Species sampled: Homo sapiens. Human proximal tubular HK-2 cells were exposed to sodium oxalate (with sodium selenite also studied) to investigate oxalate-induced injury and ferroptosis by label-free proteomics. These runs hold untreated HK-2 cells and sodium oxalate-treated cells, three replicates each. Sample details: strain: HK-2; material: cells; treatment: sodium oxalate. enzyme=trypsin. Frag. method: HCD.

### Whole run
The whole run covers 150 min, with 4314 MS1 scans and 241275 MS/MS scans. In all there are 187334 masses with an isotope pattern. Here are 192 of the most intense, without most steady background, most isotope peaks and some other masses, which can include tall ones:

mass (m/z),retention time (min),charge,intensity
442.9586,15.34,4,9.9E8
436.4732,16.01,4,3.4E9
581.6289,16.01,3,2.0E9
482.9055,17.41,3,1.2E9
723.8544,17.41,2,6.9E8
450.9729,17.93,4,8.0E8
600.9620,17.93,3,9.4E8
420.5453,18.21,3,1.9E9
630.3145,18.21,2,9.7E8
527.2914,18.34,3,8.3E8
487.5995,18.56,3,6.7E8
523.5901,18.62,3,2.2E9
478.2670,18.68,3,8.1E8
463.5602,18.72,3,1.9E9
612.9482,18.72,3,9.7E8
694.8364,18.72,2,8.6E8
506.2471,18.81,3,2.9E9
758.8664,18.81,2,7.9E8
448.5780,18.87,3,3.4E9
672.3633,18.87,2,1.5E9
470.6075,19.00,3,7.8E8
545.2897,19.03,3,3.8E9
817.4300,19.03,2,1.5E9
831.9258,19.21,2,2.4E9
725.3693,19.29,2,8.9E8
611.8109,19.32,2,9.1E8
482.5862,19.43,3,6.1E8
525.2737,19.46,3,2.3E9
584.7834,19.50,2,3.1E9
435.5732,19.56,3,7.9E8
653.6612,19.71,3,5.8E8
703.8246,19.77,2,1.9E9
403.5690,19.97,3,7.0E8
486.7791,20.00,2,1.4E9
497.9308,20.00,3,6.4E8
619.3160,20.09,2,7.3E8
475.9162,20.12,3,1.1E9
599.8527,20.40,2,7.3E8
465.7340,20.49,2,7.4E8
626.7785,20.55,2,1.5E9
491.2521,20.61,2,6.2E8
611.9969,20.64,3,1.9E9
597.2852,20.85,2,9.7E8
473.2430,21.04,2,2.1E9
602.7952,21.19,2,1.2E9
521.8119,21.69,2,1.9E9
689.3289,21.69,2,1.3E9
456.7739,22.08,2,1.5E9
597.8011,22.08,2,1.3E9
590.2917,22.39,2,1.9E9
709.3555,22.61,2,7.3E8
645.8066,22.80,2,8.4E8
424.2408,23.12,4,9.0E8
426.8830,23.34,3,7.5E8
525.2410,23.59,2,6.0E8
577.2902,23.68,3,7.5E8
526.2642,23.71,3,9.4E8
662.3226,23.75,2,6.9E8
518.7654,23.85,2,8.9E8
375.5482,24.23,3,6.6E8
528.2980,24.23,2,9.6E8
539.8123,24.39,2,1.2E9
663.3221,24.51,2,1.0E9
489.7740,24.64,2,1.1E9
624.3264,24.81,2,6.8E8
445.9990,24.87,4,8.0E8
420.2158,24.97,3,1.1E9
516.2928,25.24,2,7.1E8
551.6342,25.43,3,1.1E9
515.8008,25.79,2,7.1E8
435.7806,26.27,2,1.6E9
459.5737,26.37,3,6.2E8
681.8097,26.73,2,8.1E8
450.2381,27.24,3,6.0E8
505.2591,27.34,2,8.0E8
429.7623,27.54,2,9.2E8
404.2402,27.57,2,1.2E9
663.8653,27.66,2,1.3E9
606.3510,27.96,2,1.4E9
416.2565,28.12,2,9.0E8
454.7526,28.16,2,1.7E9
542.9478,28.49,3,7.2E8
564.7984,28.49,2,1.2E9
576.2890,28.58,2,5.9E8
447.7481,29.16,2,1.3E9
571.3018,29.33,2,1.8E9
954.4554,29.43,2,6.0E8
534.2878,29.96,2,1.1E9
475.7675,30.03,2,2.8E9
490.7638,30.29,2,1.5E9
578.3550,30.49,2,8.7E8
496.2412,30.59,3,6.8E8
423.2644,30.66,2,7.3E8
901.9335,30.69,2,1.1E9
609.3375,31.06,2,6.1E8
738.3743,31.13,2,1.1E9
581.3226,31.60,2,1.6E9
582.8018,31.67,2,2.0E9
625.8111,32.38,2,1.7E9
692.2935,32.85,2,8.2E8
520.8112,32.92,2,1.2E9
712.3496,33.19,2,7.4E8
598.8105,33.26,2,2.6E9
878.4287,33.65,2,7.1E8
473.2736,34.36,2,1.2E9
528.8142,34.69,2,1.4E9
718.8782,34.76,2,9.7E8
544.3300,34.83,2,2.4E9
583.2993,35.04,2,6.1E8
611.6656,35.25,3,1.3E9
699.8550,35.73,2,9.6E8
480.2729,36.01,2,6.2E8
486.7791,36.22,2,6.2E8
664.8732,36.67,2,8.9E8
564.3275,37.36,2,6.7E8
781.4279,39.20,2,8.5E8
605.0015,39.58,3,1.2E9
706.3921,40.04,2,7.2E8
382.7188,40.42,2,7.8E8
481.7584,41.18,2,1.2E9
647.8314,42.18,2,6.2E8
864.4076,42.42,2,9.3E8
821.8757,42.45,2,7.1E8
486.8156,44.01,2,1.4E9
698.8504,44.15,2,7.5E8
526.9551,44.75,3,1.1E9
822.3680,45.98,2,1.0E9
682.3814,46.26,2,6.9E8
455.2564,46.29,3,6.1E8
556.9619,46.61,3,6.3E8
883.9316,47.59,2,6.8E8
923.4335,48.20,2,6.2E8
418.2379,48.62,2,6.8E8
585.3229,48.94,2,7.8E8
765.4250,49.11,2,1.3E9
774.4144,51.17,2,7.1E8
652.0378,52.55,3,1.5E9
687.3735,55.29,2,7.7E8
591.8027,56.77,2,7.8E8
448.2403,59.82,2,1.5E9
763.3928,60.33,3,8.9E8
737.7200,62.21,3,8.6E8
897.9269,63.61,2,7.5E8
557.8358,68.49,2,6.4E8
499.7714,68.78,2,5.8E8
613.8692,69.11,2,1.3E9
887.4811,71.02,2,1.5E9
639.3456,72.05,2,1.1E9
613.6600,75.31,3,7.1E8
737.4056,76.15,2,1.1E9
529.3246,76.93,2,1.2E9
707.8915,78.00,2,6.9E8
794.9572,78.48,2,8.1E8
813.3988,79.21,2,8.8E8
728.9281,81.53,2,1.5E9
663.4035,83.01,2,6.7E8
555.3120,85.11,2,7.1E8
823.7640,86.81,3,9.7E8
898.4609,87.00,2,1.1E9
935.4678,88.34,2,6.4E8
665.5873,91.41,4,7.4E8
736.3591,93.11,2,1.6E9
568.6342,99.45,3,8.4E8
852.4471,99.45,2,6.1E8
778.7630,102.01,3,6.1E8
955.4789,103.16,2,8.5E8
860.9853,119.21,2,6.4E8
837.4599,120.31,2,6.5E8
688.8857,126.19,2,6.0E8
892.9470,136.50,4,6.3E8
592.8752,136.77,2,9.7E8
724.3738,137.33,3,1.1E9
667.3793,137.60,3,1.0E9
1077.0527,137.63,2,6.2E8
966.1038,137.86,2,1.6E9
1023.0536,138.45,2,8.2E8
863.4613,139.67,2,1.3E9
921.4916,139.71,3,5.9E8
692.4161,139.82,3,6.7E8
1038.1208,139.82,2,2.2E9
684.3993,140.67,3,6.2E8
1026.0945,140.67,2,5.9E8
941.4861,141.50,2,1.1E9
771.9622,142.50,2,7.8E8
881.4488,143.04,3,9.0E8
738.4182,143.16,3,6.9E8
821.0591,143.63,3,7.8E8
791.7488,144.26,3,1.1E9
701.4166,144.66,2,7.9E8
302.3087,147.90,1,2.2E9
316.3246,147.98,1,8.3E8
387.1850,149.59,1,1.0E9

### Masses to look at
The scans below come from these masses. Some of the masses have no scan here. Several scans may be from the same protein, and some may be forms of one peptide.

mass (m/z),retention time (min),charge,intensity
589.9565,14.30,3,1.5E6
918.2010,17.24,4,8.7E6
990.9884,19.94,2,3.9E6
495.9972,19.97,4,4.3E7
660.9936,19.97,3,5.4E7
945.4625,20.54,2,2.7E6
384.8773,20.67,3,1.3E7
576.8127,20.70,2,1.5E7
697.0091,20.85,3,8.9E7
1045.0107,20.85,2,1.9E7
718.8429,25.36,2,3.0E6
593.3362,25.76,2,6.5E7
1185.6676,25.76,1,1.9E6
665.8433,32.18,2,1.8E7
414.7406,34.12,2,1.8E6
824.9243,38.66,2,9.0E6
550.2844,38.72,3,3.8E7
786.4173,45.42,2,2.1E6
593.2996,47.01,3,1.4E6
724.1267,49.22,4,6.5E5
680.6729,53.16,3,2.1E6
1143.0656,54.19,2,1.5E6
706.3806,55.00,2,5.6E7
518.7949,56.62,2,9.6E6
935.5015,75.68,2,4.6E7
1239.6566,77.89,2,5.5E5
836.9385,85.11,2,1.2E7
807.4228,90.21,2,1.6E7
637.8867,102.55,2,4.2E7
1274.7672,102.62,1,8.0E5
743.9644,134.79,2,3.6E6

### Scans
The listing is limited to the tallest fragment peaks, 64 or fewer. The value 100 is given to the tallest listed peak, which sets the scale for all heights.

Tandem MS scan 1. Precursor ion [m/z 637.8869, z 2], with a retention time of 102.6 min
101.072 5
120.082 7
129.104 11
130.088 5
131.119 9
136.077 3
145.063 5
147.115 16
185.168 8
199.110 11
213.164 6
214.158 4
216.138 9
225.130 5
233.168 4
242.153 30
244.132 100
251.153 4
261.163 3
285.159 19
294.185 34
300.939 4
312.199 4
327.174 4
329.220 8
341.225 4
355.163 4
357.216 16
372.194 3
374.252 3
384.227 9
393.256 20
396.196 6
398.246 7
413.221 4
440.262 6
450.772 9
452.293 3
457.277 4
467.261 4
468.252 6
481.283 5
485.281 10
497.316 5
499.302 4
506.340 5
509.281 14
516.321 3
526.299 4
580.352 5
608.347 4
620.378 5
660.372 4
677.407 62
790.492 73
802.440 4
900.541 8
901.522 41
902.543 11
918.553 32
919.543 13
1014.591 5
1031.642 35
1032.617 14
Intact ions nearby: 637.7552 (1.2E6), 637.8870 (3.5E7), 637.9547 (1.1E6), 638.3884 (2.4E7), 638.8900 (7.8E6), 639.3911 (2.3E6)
Leading candidate: SGVLQLGNIVFK
Confidence: 0.99
Competing matches: -
Protein: Myosin-9 (MYH9, P35579)
Explained peaks: imm. Q at 101.072, imm. F at 120.082, y1-18 at 129.104, y1-17 at 130.088, b2 at 145.063, y1 at 147.115, int. VL-28 at 185.168, int. VL at 213.164, int. LQ-28 at 214.158, a3 at 216.138, int. LQ at 242.153, b3 at 244.132, int. LGN at 285.159, y2 at 294.185, a4 at 329.220, int. VLQ at 341.225, b4 at 357.216, int. GNIV at 384.227, y3 at 393.256, int. GVLQ at 398.246, int. QLGN at 413.221, b5-18 at 467.261, b5-17 at 468.252, b5 at 485.281, y4 at 506.340, y9(2+) at 516.321, b6-18 at 580.352, y5 at 620.378, y6-17 at 660.372, y6 at 677.407, y7 at 790.492, y8-17 at 901.522, y8 at 918.553, y9 at 1031.642

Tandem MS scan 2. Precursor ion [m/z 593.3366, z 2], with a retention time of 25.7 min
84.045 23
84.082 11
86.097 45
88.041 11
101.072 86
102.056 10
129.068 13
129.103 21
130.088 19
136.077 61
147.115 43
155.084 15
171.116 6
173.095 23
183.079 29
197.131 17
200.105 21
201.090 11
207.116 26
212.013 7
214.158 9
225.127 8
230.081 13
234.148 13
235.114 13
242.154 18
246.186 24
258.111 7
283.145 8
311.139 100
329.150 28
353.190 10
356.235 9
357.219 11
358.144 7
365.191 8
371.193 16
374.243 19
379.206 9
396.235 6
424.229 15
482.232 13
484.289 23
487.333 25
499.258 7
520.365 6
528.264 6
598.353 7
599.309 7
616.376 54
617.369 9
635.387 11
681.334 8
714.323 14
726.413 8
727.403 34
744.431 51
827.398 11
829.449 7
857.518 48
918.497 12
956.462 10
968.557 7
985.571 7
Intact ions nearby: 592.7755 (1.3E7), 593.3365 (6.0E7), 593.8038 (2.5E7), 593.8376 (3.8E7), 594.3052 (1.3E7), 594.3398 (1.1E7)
Leading candidate: EAQLQELQVK
Confidence: 0.99
Competing matches: -
Protein: Myosin-9 (MYH9, P35579)
Explained peaks: imm. E-18 at 84.045, imm. K-17 at 84.082, imm. L/I at 86.097, imm. Q at 101.072, a1 at 102.056, y1-18 at 129.103, y1-17 at 130.088, y1 at 147.115, a2 at 173.095, b2-18 at 183.079, int. AQ at 200.105, b2 at 201.090, int. QL-28 at 214.158, int. QL at 242.154, y2 at 246.186, int. QE at 258.111, b3-18 at 311.139, b3 at 329.150, y3-18 at 356.235, y3-17 at 357.219, y3 at 374.243, b4-18 at 424.229, y8-18(2+) at 484.289, y4 at 487.333, int. QLQE at 499.258, y5-18 at 598.353, y5 at 616.376, b6-18 at 681.334, y6-18 at 726.413, y6-17 at 727.403, y6 at 744.431, y7 at 857.518, y8-17 at 968.557, y8 at 985.571

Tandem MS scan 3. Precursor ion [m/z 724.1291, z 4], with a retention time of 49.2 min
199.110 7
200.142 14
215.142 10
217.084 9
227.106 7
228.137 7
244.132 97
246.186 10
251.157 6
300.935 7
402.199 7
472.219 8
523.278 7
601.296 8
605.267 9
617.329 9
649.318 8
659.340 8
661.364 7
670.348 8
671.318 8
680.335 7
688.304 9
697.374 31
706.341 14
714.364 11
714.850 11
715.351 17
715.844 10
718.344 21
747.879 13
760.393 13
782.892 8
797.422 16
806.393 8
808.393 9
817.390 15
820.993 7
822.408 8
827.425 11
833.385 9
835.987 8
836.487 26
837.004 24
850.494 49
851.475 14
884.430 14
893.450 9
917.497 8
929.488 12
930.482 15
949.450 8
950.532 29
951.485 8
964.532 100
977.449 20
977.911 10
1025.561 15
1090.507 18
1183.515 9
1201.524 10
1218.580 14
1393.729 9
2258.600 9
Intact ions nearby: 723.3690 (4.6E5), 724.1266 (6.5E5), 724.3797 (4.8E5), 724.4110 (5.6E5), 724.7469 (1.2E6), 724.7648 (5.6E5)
Leading candidate: YGPGEPSPVSETVVTPEAAPEKNPVDVK
Confidence: 0.90
Competing matches: -
Protein: Neural cell adhesion molecule L1 (L1CAM, P32004)
Explained peaks: y2 at 246.186, b7 at 688.304, y13(2+) at 697.374, y14(2+) at 747.879, y15(2+) at 797.422, b9 at 884.430, y9 at 1025.561, b12-18 at 1183.515, b12 at 1201.524, y13 at 1393.729

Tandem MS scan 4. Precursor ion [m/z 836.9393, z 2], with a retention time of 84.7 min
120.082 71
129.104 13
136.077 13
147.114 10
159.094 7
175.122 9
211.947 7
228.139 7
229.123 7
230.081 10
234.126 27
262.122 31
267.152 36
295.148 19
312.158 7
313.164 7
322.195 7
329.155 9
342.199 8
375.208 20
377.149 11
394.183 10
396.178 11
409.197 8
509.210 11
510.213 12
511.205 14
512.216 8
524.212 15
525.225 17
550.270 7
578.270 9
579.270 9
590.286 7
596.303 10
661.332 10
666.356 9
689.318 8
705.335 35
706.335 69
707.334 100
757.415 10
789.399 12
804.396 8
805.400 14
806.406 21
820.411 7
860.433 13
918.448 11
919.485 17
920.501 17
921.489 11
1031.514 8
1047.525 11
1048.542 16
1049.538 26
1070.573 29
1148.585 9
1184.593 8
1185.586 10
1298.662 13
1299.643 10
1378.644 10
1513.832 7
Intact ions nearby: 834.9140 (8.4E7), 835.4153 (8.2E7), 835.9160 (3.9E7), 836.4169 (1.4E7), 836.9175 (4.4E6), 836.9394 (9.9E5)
Leading candidate: NFINNPLAQADWAAK
Confidence: 0.99
Competing matches: -
Protein: Myosin-9 (MYH9, P35579)
Explained peaks: imm. F at 120.082, y1-18 at 129.104, y1 at 147.114, imm. W at 159.094, a2 at 234.126, b2 at 262.122, b3 at 375.208, y6 at 661.332, y7 at 789.399, y8 at 860.433, y10 at 1070.573, y12 at 1298.662

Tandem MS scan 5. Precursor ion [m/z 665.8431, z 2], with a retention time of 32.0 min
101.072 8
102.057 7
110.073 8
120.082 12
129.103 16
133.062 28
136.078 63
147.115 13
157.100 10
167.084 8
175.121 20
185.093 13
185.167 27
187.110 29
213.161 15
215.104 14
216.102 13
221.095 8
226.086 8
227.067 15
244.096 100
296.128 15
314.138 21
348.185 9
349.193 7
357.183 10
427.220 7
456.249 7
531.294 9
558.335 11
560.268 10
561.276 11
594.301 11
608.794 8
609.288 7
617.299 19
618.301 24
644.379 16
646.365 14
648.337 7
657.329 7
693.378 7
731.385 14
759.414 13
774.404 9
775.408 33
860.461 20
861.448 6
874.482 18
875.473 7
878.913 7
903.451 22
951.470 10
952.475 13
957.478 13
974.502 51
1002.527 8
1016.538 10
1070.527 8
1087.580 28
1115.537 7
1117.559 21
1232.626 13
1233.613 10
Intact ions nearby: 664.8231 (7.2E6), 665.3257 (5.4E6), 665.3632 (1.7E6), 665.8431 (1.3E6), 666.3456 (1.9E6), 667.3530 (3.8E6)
Leading candidate: DQINTDLNLER
Confidence: 0.99
Competing matches: -
Protein: Myosin-9 (MYH9, P35579)
Explained peaks: imm. Q at 101.072, imm. E at 102.057, y1 at 175.121, a2 at 216.102, b2-18 at 226.086, b2-17 at 227.067, b2 at 244.096, b3 at 357.183, int. DLNL at 456.249, y4 at 531.294, y5 at 644.379, p-17(2+) at 657.329, y6 at 759.414, y7 at 860.461, y8-17 at 957.478, y8 at 974.502, y9 at 1087.580

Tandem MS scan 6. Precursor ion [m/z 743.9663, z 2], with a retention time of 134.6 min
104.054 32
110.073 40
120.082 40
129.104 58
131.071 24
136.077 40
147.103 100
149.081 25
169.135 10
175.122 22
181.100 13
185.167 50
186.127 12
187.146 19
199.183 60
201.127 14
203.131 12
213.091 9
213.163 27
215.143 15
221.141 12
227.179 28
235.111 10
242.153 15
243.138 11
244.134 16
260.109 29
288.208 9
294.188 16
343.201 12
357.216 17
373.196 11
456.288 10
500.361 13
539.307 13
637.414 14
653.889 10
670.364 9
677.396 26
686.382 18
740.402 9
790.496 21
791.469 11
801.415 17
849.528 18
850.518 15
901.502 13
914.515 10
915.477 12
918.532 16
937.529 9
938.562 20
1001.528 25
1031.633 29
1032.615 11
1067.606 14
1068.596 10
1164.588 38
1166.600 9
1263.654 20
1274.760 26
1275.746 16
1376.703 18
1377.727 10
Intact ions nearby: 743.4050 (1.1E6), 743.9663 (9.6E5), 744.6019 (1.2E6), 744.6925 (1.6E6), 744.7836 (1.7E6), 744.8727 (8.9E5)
Relative to scan 1, the neutral mass is about 212.16 Da heavier. The peaks in common include that scan's y2, y6, y7 and y9. Moved by the same mass: scan 1's b2 to 357.216 (b4 here), b3 to 456.288 (b5 here).
Leading candidate: VISGVLQLGNIVFK
Confidence: 0.90
Competing matches: -
Protein: Myosin-9 (MYH9, P35579)
Explained peaks: imm. F at 120.082, y1-18 at 129.104, a2 at 185.167, b2 at 213.163, int. SGV at 244.134, y2 at 294.188, b4 at 357.216, b5 at 456.288, y6 at 677.396, y7 at 790.496, b9-18 at 849.528, b9-17 at 850.518, y8-17 at 901.502, y8 at 918.532, y9 at 1031.633, y12 at 1274.760
Probable second peptide in the scan: LLAGEGPDVLVYSLDFGGHLR (3+, m/z 743.41): y1 at 175.122, b2 at 227.179, y2 at 288.208, y5 at 539.307, y6 at 686.382, y9 at 1001.528, y10 at 1164.588, y11 at 1263.654

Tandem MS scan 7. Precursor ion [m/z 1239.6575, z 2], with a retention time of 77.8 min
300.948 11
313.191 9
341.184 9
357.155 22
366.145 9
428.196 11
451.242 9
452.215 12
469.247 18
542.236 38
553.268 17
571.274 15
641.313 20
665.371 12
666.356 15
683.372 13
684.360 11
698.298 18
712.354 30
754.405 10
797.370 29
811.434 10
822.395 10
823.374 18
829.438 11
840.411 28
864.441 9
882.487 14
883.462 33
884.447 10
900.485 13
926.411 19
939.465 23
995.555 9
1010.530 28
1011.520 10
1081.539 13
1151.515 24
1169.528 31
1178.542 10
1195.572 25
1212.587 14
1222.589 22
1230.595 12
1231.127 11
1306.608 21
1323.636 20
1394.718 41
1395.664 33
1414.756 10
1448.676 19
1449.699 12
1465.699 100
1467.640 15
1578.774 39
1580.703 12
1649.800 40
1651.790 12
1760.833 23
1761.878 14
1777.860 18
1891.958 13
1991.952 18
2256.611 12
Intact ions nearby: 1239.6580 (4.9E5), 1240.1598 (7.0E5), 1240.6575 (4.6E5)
Leading candidate: QTASVTLQAIAAQNAAVQAVNAHSN
Confidence: 0.99
Competing matches: -
Protein: MICOS complex subunit MIC60 (IMMT, Q16891)
Explained peaks: y3 at 357.155, y4 at 428.196, b5-18 at 469.247, y5 at 542.236, b6-17 at 571.274, b7-18 at 683.372, b7-17 at 684.360, b8-18 at 811.434, y8-18 at 822.395, y8-17 at 823.374, b8 at 829.438, y8 at 840.411, b9-17 at 883.462, b9 at 900.485, y9 at 939.465, b10-18 at 995.555, y11 at 1081.539, y12-17 at 1178.542, y12 at 1195.572, p-17(2+) at 1231.127, y13-17 at 1306.608, y13 at 1323.636, y15-17 at 1448.676, y15 at 1465.699, y16 at 1578.774, y18-17 at 1760.833, y18 at 1777.860

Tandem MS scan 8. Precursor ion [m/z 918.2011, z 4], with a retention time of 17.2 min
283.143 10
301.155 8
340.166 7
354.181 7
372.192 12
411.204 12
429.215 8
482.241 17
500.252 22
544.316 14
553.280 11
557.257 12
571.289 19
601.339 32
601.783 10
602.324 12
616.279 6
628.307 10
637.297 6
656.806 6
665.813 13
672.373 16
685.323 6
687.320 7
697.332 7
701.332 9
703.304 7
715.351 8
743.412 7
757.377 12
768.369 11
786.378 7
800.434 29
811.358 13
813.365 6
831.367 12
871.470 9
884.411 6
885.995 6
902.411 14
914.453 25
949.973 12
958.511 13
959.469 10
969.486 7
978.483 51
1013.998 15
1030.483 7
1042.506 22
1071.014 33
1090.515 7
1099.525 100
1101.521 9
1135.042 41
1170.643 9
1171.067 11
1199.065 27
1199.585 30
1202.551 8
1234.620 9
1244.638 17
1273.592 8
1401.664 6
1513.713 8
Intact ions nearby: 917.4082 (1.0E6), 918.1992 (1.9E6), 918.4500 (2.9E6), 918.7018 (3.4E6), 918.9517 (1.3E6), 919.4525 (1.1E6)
Leading candidate: EQLSDHFKDVMAGLMYPPPLYDAHELWHAMK
Confidence: 0.60
Competing matches: something else (0.40)
Protein: Annexin A10 (ANXA10, Q9UJ72), if the peptide is right
Explained peaks: b11-18(2+) at 656.806, b11(2+) at 665.813, b18(3+) at 687.320, b12(2+) at 701.332, y12(2+) at 757.377, b14(2+) at 786.378, y7 at 914.453, b18(2+) at 1030.483, y19(2+) at 1135.042, b10 at 1199.585, b12 at 1401.664, y12 at 1513.713

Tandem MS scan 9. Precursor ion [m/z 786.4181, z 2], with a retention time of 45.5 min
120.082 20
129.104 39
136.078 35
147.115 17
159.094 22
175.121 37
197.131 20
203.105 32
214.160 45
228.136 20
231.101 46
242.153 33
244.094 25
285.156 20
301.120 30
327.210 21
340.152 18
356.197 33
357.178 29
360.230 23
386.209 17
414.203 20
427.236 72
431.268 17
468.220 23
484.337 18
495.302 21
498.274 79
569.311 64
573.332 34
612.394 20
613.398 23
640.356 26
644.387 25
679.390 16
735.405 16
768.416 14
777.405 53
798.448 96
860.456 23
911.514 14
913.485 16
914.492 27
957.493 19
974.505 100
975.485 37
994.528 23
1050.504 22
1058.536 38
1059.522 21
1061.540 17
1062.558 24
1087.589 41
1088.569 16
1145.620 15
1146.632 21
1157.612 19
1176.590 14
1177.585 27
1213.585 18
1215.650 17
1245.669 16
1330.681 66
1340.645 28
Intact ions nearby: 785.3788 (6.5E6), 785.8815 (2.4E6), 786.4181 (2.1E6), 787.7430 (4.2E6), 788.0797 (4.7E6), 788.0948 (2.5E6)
Compared with scan 5, this peptide measures about 241.15 Da heavier. The peaks in common include scan 5's y1, y5, y7, y8 and y9.
Leading candidate: QIDQINTDLNLER
Confidence: 0.99
Competing matches: -
Protein: Myosin-9 (MYH9, P35579)
Explained peaks: y1 at 175.121, a2 at 214.160, b2 at 242.153, b3-17 at 340.152, int. QIN at 356.197, b3 at 357.178, b4-17 at 468.220, y5 at 644.387, p-18(2+) at 777.405, y7 at 860.456, y8 at 974.505, y9 at 1087.589, y10 at 1215.650, y11 at 1330.681

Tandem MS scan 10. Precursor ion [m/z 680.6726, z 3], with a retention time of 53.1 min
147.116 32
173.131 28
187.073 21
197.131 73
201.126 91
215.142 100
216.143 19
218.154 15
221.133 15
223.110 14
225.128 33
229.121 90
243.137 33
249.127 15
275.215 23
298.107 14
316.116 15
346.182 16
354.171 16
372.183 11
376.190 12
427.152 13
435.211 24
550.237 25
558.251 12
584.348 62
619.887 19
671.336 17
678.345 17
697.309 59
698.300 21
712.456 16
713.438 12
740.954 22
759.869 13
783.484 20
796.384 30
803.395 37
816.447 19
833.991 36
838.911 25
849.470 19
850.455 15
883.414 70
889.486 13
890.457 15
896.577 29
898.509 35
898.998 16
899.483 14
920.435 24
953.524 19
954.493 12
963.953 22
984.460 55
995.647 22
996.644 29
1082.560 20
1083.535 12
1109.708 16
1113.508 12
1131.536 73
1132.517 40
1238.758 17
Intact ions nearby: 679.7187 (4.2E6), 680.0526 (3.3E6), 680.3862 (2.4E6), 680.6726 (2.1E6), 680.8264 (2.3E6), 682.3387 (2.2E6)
Leading candidate: LSYASYC(+57.02)IEHGDLELAAK
Confidence: 0.99
Competing matches: -
Protein: MICOS complex subunit MIC60 (IMMT, Q16891)
Explained peaks: y1 at 147.116, a2 at 173.131, b2 at 201.126, y2 at 218.154, b3-18 at 346.182, y12(2+) at 678.345, y13(2+) at 759.869, y14(2+) at 803.395, y8 at 816.447, y15(2+) at 838.911, y16(2+) at 920.435, y9 at 953.524, y17(2+) at 963.953, y10 at 1082.560

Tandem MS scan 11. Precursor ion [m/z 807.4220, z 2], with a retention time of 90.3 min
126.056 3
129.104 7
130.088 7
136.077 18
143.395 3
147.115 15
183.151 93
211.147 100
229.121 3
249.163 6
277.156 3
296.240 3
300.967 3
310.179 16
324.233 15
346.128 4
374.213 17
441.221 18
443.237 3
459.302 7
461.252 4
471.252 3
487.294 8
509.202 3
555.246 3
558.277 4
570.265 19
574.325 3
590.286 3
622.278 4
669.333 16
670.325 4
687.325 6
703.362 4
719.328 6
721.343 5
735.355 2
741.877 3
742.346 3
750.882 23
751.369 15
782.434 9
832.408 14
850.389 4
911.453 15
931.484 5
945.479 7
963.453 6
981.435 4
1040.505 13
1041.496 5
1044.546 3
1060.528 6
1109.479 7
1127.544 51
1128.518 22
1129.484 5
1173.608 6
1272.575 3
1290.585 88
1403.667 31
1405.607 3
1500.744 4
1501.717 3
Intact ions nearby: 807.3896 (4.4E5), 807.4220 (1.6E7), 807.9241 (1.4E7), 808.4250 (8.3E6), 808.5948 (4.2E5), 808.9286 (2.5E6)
Leading candidate: LPIYSEEIVEMYK
Confidence: 0.99
Competing matches: -
Protein: Myosin-9 (MYH9, P35579)
Explained peaks: y1-18 at 129.104, y1-17 at 130.088, imm. Y at 136.077, y1 at 147.115, a2 at 183.151, b2 at 211.147, int. VE at 229.121, int. IY-28 at 249.163, int. IY at 277.156, a3 at 296.240, y2 at 310.179, b3 at 324.233, int. SEE at 346.128, int. PIY at 374.213, y3 at 441.221, a4 at 459.302, int. EEIV at 471.252, b4 at 487.294, y4 at 570.265, b5 at 574.325, int. PIYSE at 590.286, y5 at 669.333, b6 at 703.362, int. PIYSEE at 719.328, y12-18(2+) at 741.877, y12-17(2+) at 742.346, y12(2+) at 750.882, b7 at 832.408, y7 at 911.453, b8 at 945.479, y8 at 1040.505, b9 at 1044.546, y9 at 1127.544, b10 at 1173.608, y10-18 at 1272.575, y10 at 1290.585, y11 at 1403.667, y12 at 1500.744

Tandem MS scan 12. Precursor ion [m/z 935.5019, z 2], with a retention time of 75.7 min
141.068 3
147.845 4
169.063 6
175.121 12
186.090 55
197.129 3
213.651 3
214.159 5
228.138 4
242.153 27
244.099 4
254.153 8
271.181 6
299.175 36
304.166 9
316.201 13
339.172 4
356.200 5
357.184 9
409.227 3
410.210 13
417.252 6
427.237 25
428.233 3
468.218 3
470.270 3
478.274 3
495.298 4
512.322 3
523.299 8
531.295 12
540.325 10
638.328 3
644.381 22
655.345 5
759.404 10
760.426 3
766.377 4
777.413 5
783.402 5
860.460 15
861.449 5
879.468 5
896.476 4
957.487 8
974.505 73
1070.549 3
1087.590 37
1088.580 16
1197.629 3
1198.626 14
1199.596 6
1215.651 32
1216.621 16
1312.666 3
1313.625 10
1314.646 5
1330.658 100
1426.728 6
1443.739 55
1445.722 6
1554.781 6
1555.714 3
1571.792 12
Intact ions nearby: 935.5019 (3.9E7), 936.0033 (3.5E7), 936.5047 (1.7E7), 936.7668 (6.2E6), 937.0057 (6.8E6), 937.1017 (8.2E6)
Compared with scan 9, this peptide measures about 298.17 Da heavier. Recurring here: scan 9's y1, y5, y7, y8, y9, y10 and y11. Shifted by that mass: that scan's b2 to 540.325 (b5 here), b3 to 655.345 (b6 here).
Leading candidate: ANLQIDQINTDLNLER
Confidence: 0.99
Competing matches: -
Protein: Myosin-9 (MYH9, P35579)
Explained peaks: b2-17 at 169.063, y1 at 175.121, b2 at 186.090, int. LQ-28 at 214.159, int. NL at 228.138, int. LQ at 242.153, a3 at 271.181, b3 at 299.175, y2 at 304.166, int. NLQ at 356.200, int. QID at 357.184, b4-18 at 409.227, b4-17 at 410.210, y3 at 417.252, b4 at 427.237, int. LQID at 470.270, a5 at 512.322, b5-17 at 523.299, y4 at 531.295, b5 at 540.325, b6-17 at 638.328, y5 at 644.381, b6 at 655.345, y6 at 759.404, b7-17 at 766.377, y13-18(2+) at 777.413, b7 at 783.402, y7 at 860.460, b8-17 at 879.468, y8-17 at 957.487, y8 at 974.505, y9-17 at 1070.549, y9 at 1087.590, y10-18 at 1197.629, y10-17 at 1198.626, y10 at 1215.651, y11-18 at 1312.666, y11 at 1330.658, y12-17 at 1426.728, y13-17 at 1554.781

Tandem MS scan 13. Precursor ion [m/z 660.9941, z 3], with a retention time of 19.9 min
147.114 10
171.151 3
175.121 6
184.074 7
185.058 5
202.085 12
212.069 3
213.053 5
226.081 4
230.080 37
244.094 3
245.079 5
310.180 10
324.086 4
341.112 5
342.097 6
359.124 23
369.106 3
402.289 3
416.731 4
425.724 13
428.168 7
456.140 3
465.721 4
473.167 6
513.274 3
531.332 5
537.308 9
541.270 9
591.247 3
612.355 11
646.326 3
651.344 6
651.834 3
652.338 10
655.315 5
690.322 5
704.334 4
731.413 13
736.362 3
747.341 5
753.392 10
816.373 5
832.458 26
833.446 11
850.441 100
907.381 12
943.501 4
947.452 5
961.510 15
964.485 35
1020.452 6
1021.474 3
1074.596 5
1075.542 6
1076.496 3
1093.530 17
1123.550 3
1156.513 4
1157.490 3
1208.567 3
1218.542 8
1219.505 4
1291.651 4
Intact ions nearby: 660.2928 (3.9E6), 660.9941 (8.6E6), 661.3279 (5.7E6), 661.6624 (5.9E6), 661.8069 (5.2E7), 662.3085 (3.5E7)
Leading candidate: KMEDSVGC(+57.02)LETAEEVKR
Confidence: 0.99
Competing matches: -
Protein: Myosin-9 (MYH9, P35579)
Explained peaks: y1 at 175.121, b4-17(2+) at 244.094, y3 at 402.289, y7(2+) at 416.731, y4 at 531.332, b5 at 591.247, y11(2+) at 646.326, p-17(3+) at 655.315, b6 at 690.322, y6 at 731.413, b7 at 747.341, y7 at 832.458, b8 at 907.381, y8-18 at 943.501, y8 at 961.510, b9 at 1020.452, y9 at 1074.596, y11 at 1291.651

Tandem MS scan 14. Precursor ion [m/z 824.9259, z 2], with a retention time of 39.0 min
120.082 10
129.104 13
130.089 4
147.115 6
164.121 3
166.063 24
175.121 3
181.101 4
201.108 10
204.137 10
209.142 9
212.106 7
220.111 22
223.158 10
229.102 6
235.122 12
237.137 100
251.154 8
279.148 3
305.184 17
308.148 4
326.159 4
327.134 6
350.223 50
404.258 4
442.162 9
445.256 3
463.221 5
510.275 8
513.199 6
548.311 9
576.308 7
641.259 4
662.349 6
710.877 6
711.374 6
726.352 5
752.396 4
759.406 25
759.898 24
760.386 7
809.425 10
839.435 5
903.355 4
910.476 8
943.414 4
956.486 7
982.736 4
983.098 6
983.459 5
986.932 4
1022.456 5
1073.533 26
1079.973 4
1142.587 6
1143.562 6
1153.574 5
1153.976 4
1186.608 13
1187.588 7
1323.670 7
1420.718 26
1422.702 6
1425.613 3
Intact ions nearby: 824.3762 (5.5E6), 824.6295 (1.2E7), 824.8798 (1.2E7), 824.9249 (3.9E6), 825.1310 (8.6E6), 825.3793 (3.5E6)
Leading candidate: MPPHIYAITDTAYR
Confidence: 0.99
Competing matches: -
Protein: Myosin-9 (MYH9, P35579)
Explained peaks: y1 at 175.121, a2 at 201.108, b2 at 229.102, b3-18 at 308.148, b3 at 326.159, b4 at 463.221, y4 at 510.275, a5 at 548.311, b5 at 576.308, y11(2+) at 662.349, y12(2+) at 710.877, y12(2+)+i at 711.374, y6 at 726.352, y13(2+) at 759.406, y7 at 839.435, y8 at 910.476, y9 at 1073.533, y10 at 1186.608, y11 at 1323.670, y12 at 1420.718

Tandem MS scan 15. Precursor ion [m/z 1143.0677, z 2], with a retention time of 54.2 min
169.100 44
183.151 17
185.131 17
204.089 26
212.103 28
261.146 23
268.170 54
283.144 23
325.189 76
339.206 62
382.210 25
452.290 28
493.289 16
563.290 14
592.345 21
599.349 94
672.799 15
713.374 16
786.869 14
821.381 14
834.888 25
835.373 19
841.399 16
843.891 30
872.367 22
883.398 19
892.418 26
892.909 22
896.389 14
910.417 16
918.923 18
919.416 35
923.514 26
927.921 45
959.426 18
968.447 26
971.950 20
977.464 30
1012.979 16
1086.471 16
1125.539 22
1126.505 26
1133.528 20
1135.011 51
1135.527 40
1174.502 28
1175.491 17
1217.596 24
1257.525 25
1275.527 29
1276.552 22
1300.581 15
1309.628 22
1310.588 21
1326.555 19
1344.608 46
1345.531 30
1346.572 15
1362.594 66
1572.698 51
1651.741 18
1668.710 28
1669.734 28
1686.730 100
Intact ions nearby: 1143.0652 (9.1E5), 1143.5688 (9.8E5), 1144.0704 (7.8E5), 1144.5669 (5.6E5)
Leading candidate: EKEAAGGNDSSGATSPINPAVALE
Confidence: 0.90
Competing matches: -
Protein: Neural cell adhesion molecule L1 (L1CAM, P32004)
Explained peaks: int. PA at 169.100, int. NP at 212.103, y2 at 261.146, int. PIN at 325.189, int. PAVA at 339.206, int. NPAV at 382.210, int. PAVAL at 452.290, int. PINPAV at 592.345, y6 at 599.349, b15-18(2+) at 672.799, y7 at 713.374, b17(2+) at 786.869, b18-18(2+) at 834.888, b18-17(2+) at 835.373, b18(2+) at 843.891, b9 at 872.367, b19-18(2+) at 883.398, b19(2+) at 892.418, b20-18(2+) at 918.923, b20-17(2+) at 919.416, y9 at 923.514, b20(2+) at 927.921, b10 at 959.426, b21-18(2+) at 968.447, b21(2+) at 977.464, b22(2+) at 1012.979, b13 at 1174.502, b14-18 at 1257.525, b14 at 1275.527, b15-17 at 1345.531, b15 at 1362.594, b17 at 1572.698, b18-17 at 1669.734, b18 at 1686.730

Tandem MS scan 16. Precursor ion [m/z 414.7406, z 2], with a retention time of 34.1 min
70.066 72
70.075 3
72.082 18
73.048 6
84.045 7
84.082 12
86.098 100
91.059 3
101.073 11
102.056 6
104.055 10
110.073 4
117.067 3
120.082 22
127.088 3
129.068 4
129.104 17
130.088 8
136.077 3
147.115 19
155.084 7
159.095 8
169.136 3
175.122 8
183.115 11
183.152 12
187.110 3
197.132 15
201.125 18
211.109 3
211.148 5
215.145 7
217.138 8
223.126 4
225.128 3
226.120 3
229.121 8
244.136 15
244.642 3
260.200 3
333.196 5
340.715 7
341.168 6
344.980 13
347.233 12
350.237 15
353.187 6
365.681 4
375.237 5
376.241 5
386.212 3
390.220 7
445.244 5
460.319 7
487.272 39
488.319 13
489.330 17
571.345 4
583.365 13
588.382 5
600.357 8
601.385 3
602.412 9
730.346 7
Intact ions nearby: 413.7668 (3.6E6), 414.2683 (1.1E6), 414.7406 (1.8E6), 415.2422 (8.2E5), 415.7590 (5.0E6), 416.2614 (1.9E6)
Leading candidate: EVLPGWK
Confidence: 0.98
Competing matches: -
Protein: MICOS complex subunit MIC60 (IMMT, Q16891)
Explained peaks: imm. P at 70.066, imm. V at 72.082, imm. E-18 at 84.045, imm. K-17 at 84.082, imm. L/I at 86.098, a1 at 102.056, int. PG-28 at 127.088, y1-18 at 129.104, y1-17 at 130.088, y1 at 147.115, int. PG at 155.084, imm. W at 159.095, int. LP-28 at 183.152, a2 at 201.125, b2-18 at 211.109, int. LP at 211.148, b2 at 229.121, y4(2+) at 244.136, y2 at 333.196, y3 at 390.220, y4 at 487.272, y5 at 600.357

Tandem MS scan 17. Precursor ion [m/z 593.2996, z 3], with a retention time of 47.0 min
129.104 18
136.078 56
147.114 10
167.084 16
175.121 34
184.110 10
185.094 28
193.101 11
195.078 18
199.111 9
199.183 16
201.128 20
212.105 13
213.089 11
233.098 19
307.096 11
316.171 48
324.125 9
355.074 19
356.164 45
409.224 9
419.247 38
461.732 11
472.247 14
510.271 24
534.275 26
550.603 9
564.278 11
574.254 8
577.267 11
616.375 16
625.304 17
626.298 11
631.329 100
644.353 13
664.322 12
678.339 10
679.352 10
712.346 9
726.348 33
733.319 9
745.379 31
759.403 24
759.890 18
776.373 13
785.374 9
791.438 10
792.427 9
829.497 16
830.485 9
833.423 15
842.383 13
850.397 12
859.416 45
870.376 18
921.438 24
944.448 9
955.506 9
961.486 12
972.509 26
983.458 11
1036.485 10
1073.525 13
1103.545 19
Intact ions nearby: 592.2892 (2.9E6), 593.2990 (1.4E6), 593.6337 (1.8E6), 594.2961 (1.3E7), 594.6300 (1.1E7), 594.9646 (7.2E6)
Against scan 14, this peptide measures about 129.04 Da heavier. The peaks in common include that scan's y1, y4, y6, y9 and y13(2+).
Leading candidate: EMPPHIYAITDTAYR
Confidence: 0.99
Competing matches: -
Protein: Myosin-9 (MYH9, P35579)
Explained peaks: imm. Y at 136.078, y1 at 175.121, a2 at 233.098, y3 at 409.224, y4 at 510.271, b5-18 at 574.254, y5 at 625.304, y6 at 726.348, y13(2+) at 759.403, b7-18 at 850.397, b8-18 at 921.438, y9 at 1073.525

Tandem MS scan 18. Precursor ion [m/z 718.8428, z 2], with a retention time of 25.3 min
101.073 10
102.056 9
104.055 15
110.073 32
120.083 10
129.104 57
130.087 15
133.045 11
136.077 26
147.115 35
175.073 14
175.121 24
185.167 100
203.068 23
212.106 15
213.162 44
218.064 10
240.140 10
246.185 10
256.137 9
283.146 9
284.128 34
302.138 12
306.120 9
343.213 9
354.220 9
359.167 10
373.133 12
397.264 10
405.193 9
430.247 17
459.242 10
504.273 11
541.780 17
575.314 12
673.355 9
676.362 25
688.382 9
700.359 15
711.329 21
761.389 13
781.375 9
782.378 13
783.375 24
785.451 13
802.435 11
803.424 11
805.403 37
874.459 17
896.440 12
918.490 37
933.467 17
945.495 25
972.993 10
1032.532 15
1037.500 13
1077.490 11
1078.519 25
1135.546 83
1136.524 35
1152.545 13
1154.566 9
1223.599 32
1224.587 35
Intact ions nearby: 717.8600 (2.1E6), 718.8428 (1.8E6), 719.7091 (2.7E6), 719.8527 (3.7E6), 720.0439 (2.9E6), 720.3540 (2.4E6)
Leading candidate: DSVGC(+57.02)LETAEEVK
Confidence: 0.99
Competing matches: -
Protein: Myosin-9 (MYH9, P35579)
Explained peaks: imm. E at 102.056, y1-18 at 129.104, y1-17 at 130.087, imm. C(cam) at 133.045, y1 at 147.115, a2 at 175.073, b2 at 203.068, y2 at 246.185, b3-18 at 284.128, b3 at 302.138, b4 at 359.167, y4 at 504.273, y5 at 575.314, y6 at 676.362, y7 at 805.403, y8 at 918.490, y9 at 1078.519, y10 at 1135.546

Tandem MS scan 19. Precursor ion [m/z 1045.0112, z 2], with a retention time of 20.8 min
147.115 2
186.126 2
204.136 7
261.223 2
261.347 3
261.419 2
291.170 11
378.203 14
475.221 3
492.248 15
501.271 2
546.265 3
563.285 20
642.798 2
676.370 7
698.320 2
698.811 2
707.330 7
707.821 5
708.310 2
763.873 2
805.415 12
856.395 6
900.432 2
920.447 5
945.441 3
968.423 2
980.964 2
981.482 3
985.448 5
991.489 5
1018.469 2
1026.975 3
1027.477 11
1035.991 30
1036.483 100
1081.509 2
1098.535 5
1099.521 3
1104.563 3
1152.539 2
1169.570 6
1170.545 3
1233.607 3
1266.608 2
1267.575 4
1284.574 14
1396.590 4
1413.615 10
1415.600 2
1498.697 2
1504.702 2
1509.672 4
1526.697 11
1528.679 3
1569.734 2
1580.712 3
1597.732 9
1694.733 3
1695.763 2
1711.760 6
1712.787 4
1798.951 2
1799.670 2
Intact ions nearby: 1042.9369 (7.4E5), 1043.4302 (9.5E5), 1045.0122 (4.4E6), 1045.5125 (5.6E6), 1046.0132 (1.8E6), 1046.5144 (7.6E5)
Leading candidate: QAQQERDELADEIANSSGK
Confidence: 0.99
Competing matches: -
Protein: Myosin-9 (MYH9, P35579)
Explained peaks: y1 at 147.115, y2-18 at 186.126, y2 at 204.136, y3 at 291.170, y4 at 378.203, y5-17 at 475.221, y5 at 492.248, y6-17 at 546.265, y6 at 563.285, b11(2+) at 642.798, y7 at 676.370, b12-18(2+) at 698.320, b12-17(2+) at 698.811, b12(2+) at 707.330, b13(2+) at 763.873, y8 at 805.415, b7 at 856.395, y9 at 920.447, y17(2+) at 945.441, b8-17 at 968.423, y18(2+) at 980.964, b8 at 985.448, y10 at 991.489, p-18(2+) at 1035.991, p-17(2+) at 1036.483, b9-17 at 1081.509, b9 at 1098.535, y11 at 1104.563, b10-17 at 1152.539, b10 at 1169.570, y12 at 1233.607, b11-18 at 1266.608, b11-17 at 1267.575, b11 at 1284.574, b12-17 at 1396.590, b12 at 1413.615, y14 at 1504.702, b13-17 at 1509.672, b13 at 1526.697, b14-17 at 1580.712, b14 at 1597.732, b15-17 at 1694.733, b15 at 1711.760

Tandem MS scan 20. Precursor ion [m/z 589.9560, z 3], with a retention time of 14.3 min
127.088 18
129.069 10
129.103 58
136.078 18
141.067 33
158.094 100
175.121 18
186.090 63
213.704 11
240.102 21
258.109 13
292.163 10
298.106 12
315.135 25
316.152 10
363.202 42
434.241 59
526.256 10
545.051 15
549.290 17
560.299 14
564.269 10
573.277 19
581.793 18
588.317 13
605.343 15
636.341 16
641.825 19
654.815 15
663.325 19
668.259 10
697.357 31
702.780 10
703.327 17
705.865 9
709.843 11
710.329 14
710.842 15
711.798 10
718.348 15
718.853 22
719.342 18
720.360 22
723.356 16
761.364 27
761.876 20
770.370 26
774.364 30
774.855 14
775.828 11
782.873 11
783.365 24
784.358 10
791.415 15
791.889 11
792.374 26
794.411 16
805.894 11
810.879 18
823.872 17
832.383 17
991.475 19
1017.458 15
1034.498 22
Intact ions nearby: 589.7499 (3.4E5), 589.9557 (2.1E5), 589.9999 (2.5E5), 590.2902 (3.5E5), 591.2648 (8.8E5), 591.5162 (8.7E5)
Leading candidate: NAEQYKDQADK(+43.01)ASTR
Confidence: 0.90
Competing matches: -
Protein: Myosin-9 (MYH9, P35579)
Explained peaks: imm. Y at 136.078, a2 at 158.094, y1 at 175.121, b2 at 186.090, b3-17 at 298.106, b3 at 315.135, y3 at 363.202, y4 at 434.241, y10-17(2+) at 573.277, y10(2+) at 581.793, y5-17 at 588.317, y5 at 605.343, y11-17(2+) at 654.815, y11(2+) at 663.325, b12(2+) at 703.327, y12-18(2+) at 718.348, y12-17(2+) at 718.853, y6 at 720.360, y13-18(2+) at 782.873, y13-17(2+) at 783.365, y7 at 791.415, y13(2+) at 791.889, y9-17 at 1017.458, y9 at 1034.498

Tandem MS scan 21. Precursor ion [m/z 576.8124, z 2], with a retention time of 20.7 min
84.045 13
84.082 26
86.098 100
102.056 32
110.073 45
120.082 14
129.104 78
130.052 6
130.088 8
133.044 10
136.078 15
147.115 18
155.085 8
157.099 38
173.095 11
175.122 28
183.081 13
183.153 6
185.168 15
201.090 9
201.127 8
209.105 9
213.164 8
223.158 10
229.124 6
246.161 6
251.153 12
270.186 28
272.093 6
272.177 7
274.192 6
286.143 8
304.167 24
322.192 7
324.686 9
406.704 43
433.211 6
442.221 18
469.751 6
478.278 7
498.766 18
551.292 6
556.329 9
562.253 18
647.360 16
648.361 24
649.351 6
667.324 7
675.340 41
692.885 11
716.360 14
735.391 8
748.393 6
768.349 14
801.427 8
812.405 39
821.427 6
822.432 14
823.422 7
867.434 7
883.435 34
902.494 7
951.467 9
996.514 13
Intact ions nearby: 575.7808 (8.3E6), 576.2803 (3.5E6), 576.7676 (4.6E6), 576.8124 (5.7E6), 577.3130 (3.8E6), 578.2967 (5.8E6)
Leading candidate: GVLAHLEEER
Confidence: 0.99
Competing matches: -
Protein: Myosin-9 (MYH9, P35579) (or a close relative)
Explained peaks: imm. E-18 at 84.045, imm. L/I at 86.098, imm. E at 102.056, imm. H at 110.073, a2 at 129.104, b2 at 157.099, y1 at 175.122, int. VL-28 at 185.168, int. AH at 209.105, int. VL at 213.164, int. HL-28 at 223.158, int. HL at 251.153, b3 at 270.186, y2 at 304.167, int. LAH at 322.192, y6(2+) at 406.704, y3 at 433.211, y7(2+) at 442.221, b5 at 478.278, y8(2+) at 498.766, y4 at 562.253, y5 at 675.340, y6 at 812.405, y7 at 883.435, y8 at 996.514

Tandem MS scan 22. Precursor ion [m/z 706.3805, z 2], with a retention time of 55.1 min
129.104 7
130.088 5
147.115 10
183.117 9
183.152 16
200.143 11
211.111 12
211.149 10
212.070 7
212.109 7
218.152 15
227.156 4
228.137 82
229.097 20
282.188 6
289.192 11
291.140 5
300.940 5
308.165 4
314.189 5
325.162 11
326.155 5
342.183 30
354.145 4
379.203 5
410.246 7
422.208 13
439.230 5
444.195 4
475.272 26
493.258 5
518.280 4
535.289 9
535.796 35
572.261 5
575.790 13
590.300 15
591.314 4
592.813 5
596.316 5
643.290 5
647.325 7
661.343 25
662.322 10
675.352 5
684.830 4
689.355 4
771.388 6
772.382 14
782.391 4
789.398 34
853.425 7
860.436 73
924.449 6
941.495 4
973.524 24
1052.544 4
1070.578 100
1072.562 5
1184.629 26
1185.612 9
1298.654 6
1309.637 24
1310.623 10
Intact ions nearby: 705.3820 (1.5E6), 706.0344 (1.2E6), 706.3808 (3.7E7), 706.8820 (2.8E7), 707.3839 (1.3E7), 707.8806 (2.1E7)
Against scan 4, the neutral mass is about 261.12 Da lighter. Shared peaks include scan 4's y1, y6, y7, y8, y10 and y12.
Leading candidate: INNPLAQADWAAK
Confidence: 0.99
Competing matches: -
Protein: Myosin-9 (MYH9, P35579)
Explained peaks: y1-18 at 129.104, y1-17 at 130.088, y1 at 147.115, int. PL-28 at 183.152, a2 at 200.143, b2-17 at 211.111, int. PL at 211.149, y2 at 218.152, b2 at 228.137, int. NN at 229.097, y3 at 289.192, a3 at 314.189, b3 at 342.183, int. PLAQ at 410.246, b4-17 at 422.208, b4 at 439.230, int. ADWA at 444.195, y4 at 475.272, b5-17 at 535.289, y10(2+) at 535.796, y5 at 590.300, y11(2+) at 592.813, int. PLAQAD at 596.316, y6 at 661.343, y7-18 at 771.388, y7-17 at 772.382, y7 at 789.398, y8 at 860.436, y9 at 973.524, y10 at 1070.578, y11 at 1184.629, y12 at 1298.654

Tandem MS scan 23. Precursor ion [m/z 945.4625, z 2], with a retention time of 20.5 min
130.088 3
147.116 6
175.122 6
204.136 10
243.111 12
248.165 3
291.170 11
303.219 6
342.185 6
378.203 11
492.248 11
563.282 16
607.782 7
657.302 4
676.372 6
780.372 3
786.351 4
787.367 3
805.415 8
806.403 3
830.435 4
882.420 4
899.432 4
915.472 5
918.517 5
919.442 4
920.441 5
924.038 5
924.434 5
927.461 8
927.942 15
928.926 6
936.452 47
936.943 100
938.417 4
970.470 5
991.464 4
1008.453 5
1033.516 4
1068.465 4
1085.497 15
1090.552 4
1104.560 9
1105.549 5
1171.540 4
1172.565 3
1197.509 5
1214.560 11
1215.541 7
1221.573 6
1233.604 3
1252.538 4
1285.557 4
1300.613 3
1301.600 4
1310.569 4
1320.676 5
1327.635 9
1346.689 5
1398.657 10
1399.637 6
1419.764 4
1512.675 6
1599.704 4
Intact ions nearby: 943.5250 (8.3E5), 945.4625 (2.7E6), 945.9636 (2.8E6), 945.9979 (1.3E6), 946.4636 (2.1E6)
Against scan 19, the neutral mass is about 199.10 Da lighter. The peaks in common include that scan's y4, y5, y6, y7, y8, y9, y11 and y12. Shifted by that mass: that scan's b7 to 657.302 (b5 here), b8 to 786.351 (b6 here), b9 to 899.432 (b7 here), b10 to 970.470 (b8 here), b11 to 1085.497 (b9 here).
Leading candidate: QQERDELADEIANSSGK
Confidence: 0.99
Competing matches: -
Protein: Myosin-9 (MYH9, P35579)
Explained peaks: y1-17 at 130.088, y1 at 147.116, y2 at 204.136, y3 at 291.170, y4 at 378.203, y5 at 492.248, y6 at 563.282, b10(2+) at 607.782, b5 at 657.302, y7 at 676.372, b6 at 786.351, y8 at 805.415, b7-17 at 882.420, b7 at 899.432, y9 at 920.441, p-18(2+) at 936.452, p-17(2+) at 936.943, b8 at 970.470, y10 at 991.464, b9-17 at 1068.465, b9 at 1085.497, y11 at 1104.560, b10-17 at 1197.509, b10 at 1214.560, y12 at 1233.604, b11 at 1327.635, b12 at 1398.657

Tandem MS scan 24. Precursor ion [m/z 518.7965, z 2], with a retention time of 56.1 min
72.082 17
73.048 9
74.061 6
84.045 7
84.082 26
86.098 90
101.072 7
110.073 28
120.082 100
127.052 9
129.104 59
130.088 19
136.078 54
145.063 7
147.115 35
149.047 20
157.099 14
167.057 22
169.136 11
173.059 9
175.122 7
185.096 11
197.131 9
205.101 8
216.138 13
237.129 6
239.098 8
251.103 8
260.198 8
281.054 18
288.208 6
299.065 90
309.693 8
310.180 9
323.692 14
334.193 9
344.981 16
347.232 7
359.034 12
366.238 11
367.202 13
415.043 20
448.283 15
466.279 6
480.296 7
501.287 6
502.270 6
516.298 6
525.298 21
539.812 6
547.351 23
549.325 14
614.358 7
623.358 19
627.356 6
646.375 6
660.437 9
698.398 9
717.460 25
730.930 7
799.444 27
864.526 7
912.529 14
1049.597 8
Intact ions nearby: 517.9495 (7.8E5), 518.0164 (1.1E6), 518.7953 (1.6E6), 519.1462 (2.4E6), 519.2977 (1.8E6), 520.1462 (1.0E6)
Leading candidate: GDFGLVTSLK
Confidence: 0.99
Competing matches: -
Protein: Interferon-induced, double-stranded RNA-activated protein kinase (EIF2AK2, P19525)
Explained peaks: imm. V at 72.082, imm. T at 74.061, imm. K-17 at 84.082, imm. L/I at 86.098, imm. F at 120.082, y1-18 at 129.104, y1-17 at 130.088, a2 at 145.063, y1 at 147.115, b2 at 173.059, y2 at 260.198, y3 at 347.232, y4 at 448.283, y5 at 547.351, y6 at 660.437, y7 at 717.460, y8 at 864.526

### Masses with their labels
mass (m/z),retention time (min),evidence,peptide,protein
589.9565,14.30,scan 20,NAEQYKDQADK(+43.01)ASTR,MYH9
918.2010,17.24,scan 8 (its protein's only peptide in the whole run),EQLSDHFKDVMAGLMYPPPLYDAHELWHAMK (uncertain),"ANXA10, if the peptide is right (rests on one peptide)"
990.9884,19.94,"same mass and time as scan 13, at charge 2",KMEDSVGC(+57.02)LETAEEVKR,MYH9
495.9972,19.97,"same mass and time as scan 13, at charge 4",KMEDSVGC(+57.02)LETAEEVKR,MYH9
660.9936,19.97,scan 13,KMEDSVGC(+57.02)LETAEEVKR,MYH9
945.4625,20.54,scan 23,QQERDELADEIANSSGK,MYH9
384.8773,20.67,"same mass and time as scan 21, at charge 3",GVLAHLEEER,MYH9 (or a close relative)
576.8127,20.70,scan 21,GVLAHLEEER,MYH9 (or a close relative)
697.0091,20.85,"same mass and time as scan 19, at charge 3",QAQQERDELADEIANSSGK,MYH9
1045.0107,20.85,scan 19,QAQQERDELADEIANSSGK,MYH9
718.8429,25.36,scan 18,DSVGC(+57.02)LETAEEVK,MYH9
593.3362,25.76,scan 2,EAQLQELQVK,MYH9
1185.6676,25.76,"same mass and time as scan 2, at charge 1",EAQLQELQVK,MYH9
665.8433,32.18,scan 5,DQINTDLNLER,MYH9
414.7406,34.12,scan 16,EVLPGWK,IMMT
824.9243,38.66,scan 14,MPPHIYAITDTAYR,MYH9
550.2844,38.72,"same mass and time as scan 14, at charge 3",MPPHIYAITDTAYR,MYH9
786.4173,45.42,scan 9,QIDQINTDLNLER,MYH9
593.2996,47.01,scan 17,EMPPHIYAITDTAYR,MYH9
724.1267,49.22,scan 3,YGPGEPSPVSETVVTPEAAPEKNPVDVK,L1CAM
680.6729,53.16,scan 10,LSYASYC(+57.02)IEHGDLELAAK,IMMT
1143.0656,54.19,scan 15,EKEAAGGNDSSGATSPINPAVALE,L1CAM
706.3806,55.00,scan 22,INNPLAQADWAAK,MYH9
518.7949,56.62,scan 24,GDFGLVTSLK,EIF2AK2
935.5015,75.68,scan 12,ANLQIDQINTDLNLER,MYH9
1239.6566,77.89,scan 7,QTASVTLQAIAAQNAAVQAVNAHSN,IMMT
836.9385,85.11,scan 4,NFINNPLAQADWAAK,MYH9
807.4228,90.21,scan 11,LPIYSEEIVEMYK,MYH9
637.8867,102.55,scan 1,SGVLQLGNIVFK,MYH9
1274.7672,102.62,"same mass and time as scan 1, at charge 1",SGVLQLGNIVFK,MYH9
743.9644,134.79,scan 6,VISGVLQLGNIVFK,MYH9

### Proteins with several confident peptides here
- Scans 1, 2, 4, 5, 6, 9, 11, 12, 13, 14, 17, 18, 19, 20, 21, 22 and 23: 17 peptides of Myosin-9 (MYH9, P35579). These scans cover residues 15-29, 127-139, 145-159, 342-355, 766-775, 1251-1260, 1372-1388, 1698-1716, 1755-1770 and 1857-1871 of its 1960 residues. 1 of the peptides could also come from a close relative.
- Scans 3 and 15: 2 peptides of Neural cell adhesion molecule L1 (L1CAM, P32004). These scans cover residues 695-722 and 1234-1257 of its 1257 residues.
- Scans 7, 10 and 16: 3 peptides of MICOS complex subunit MIC60 (IMMT, Q16891). These scans cover residues 230-254, 379-385 and 691-708 of its 758 residues.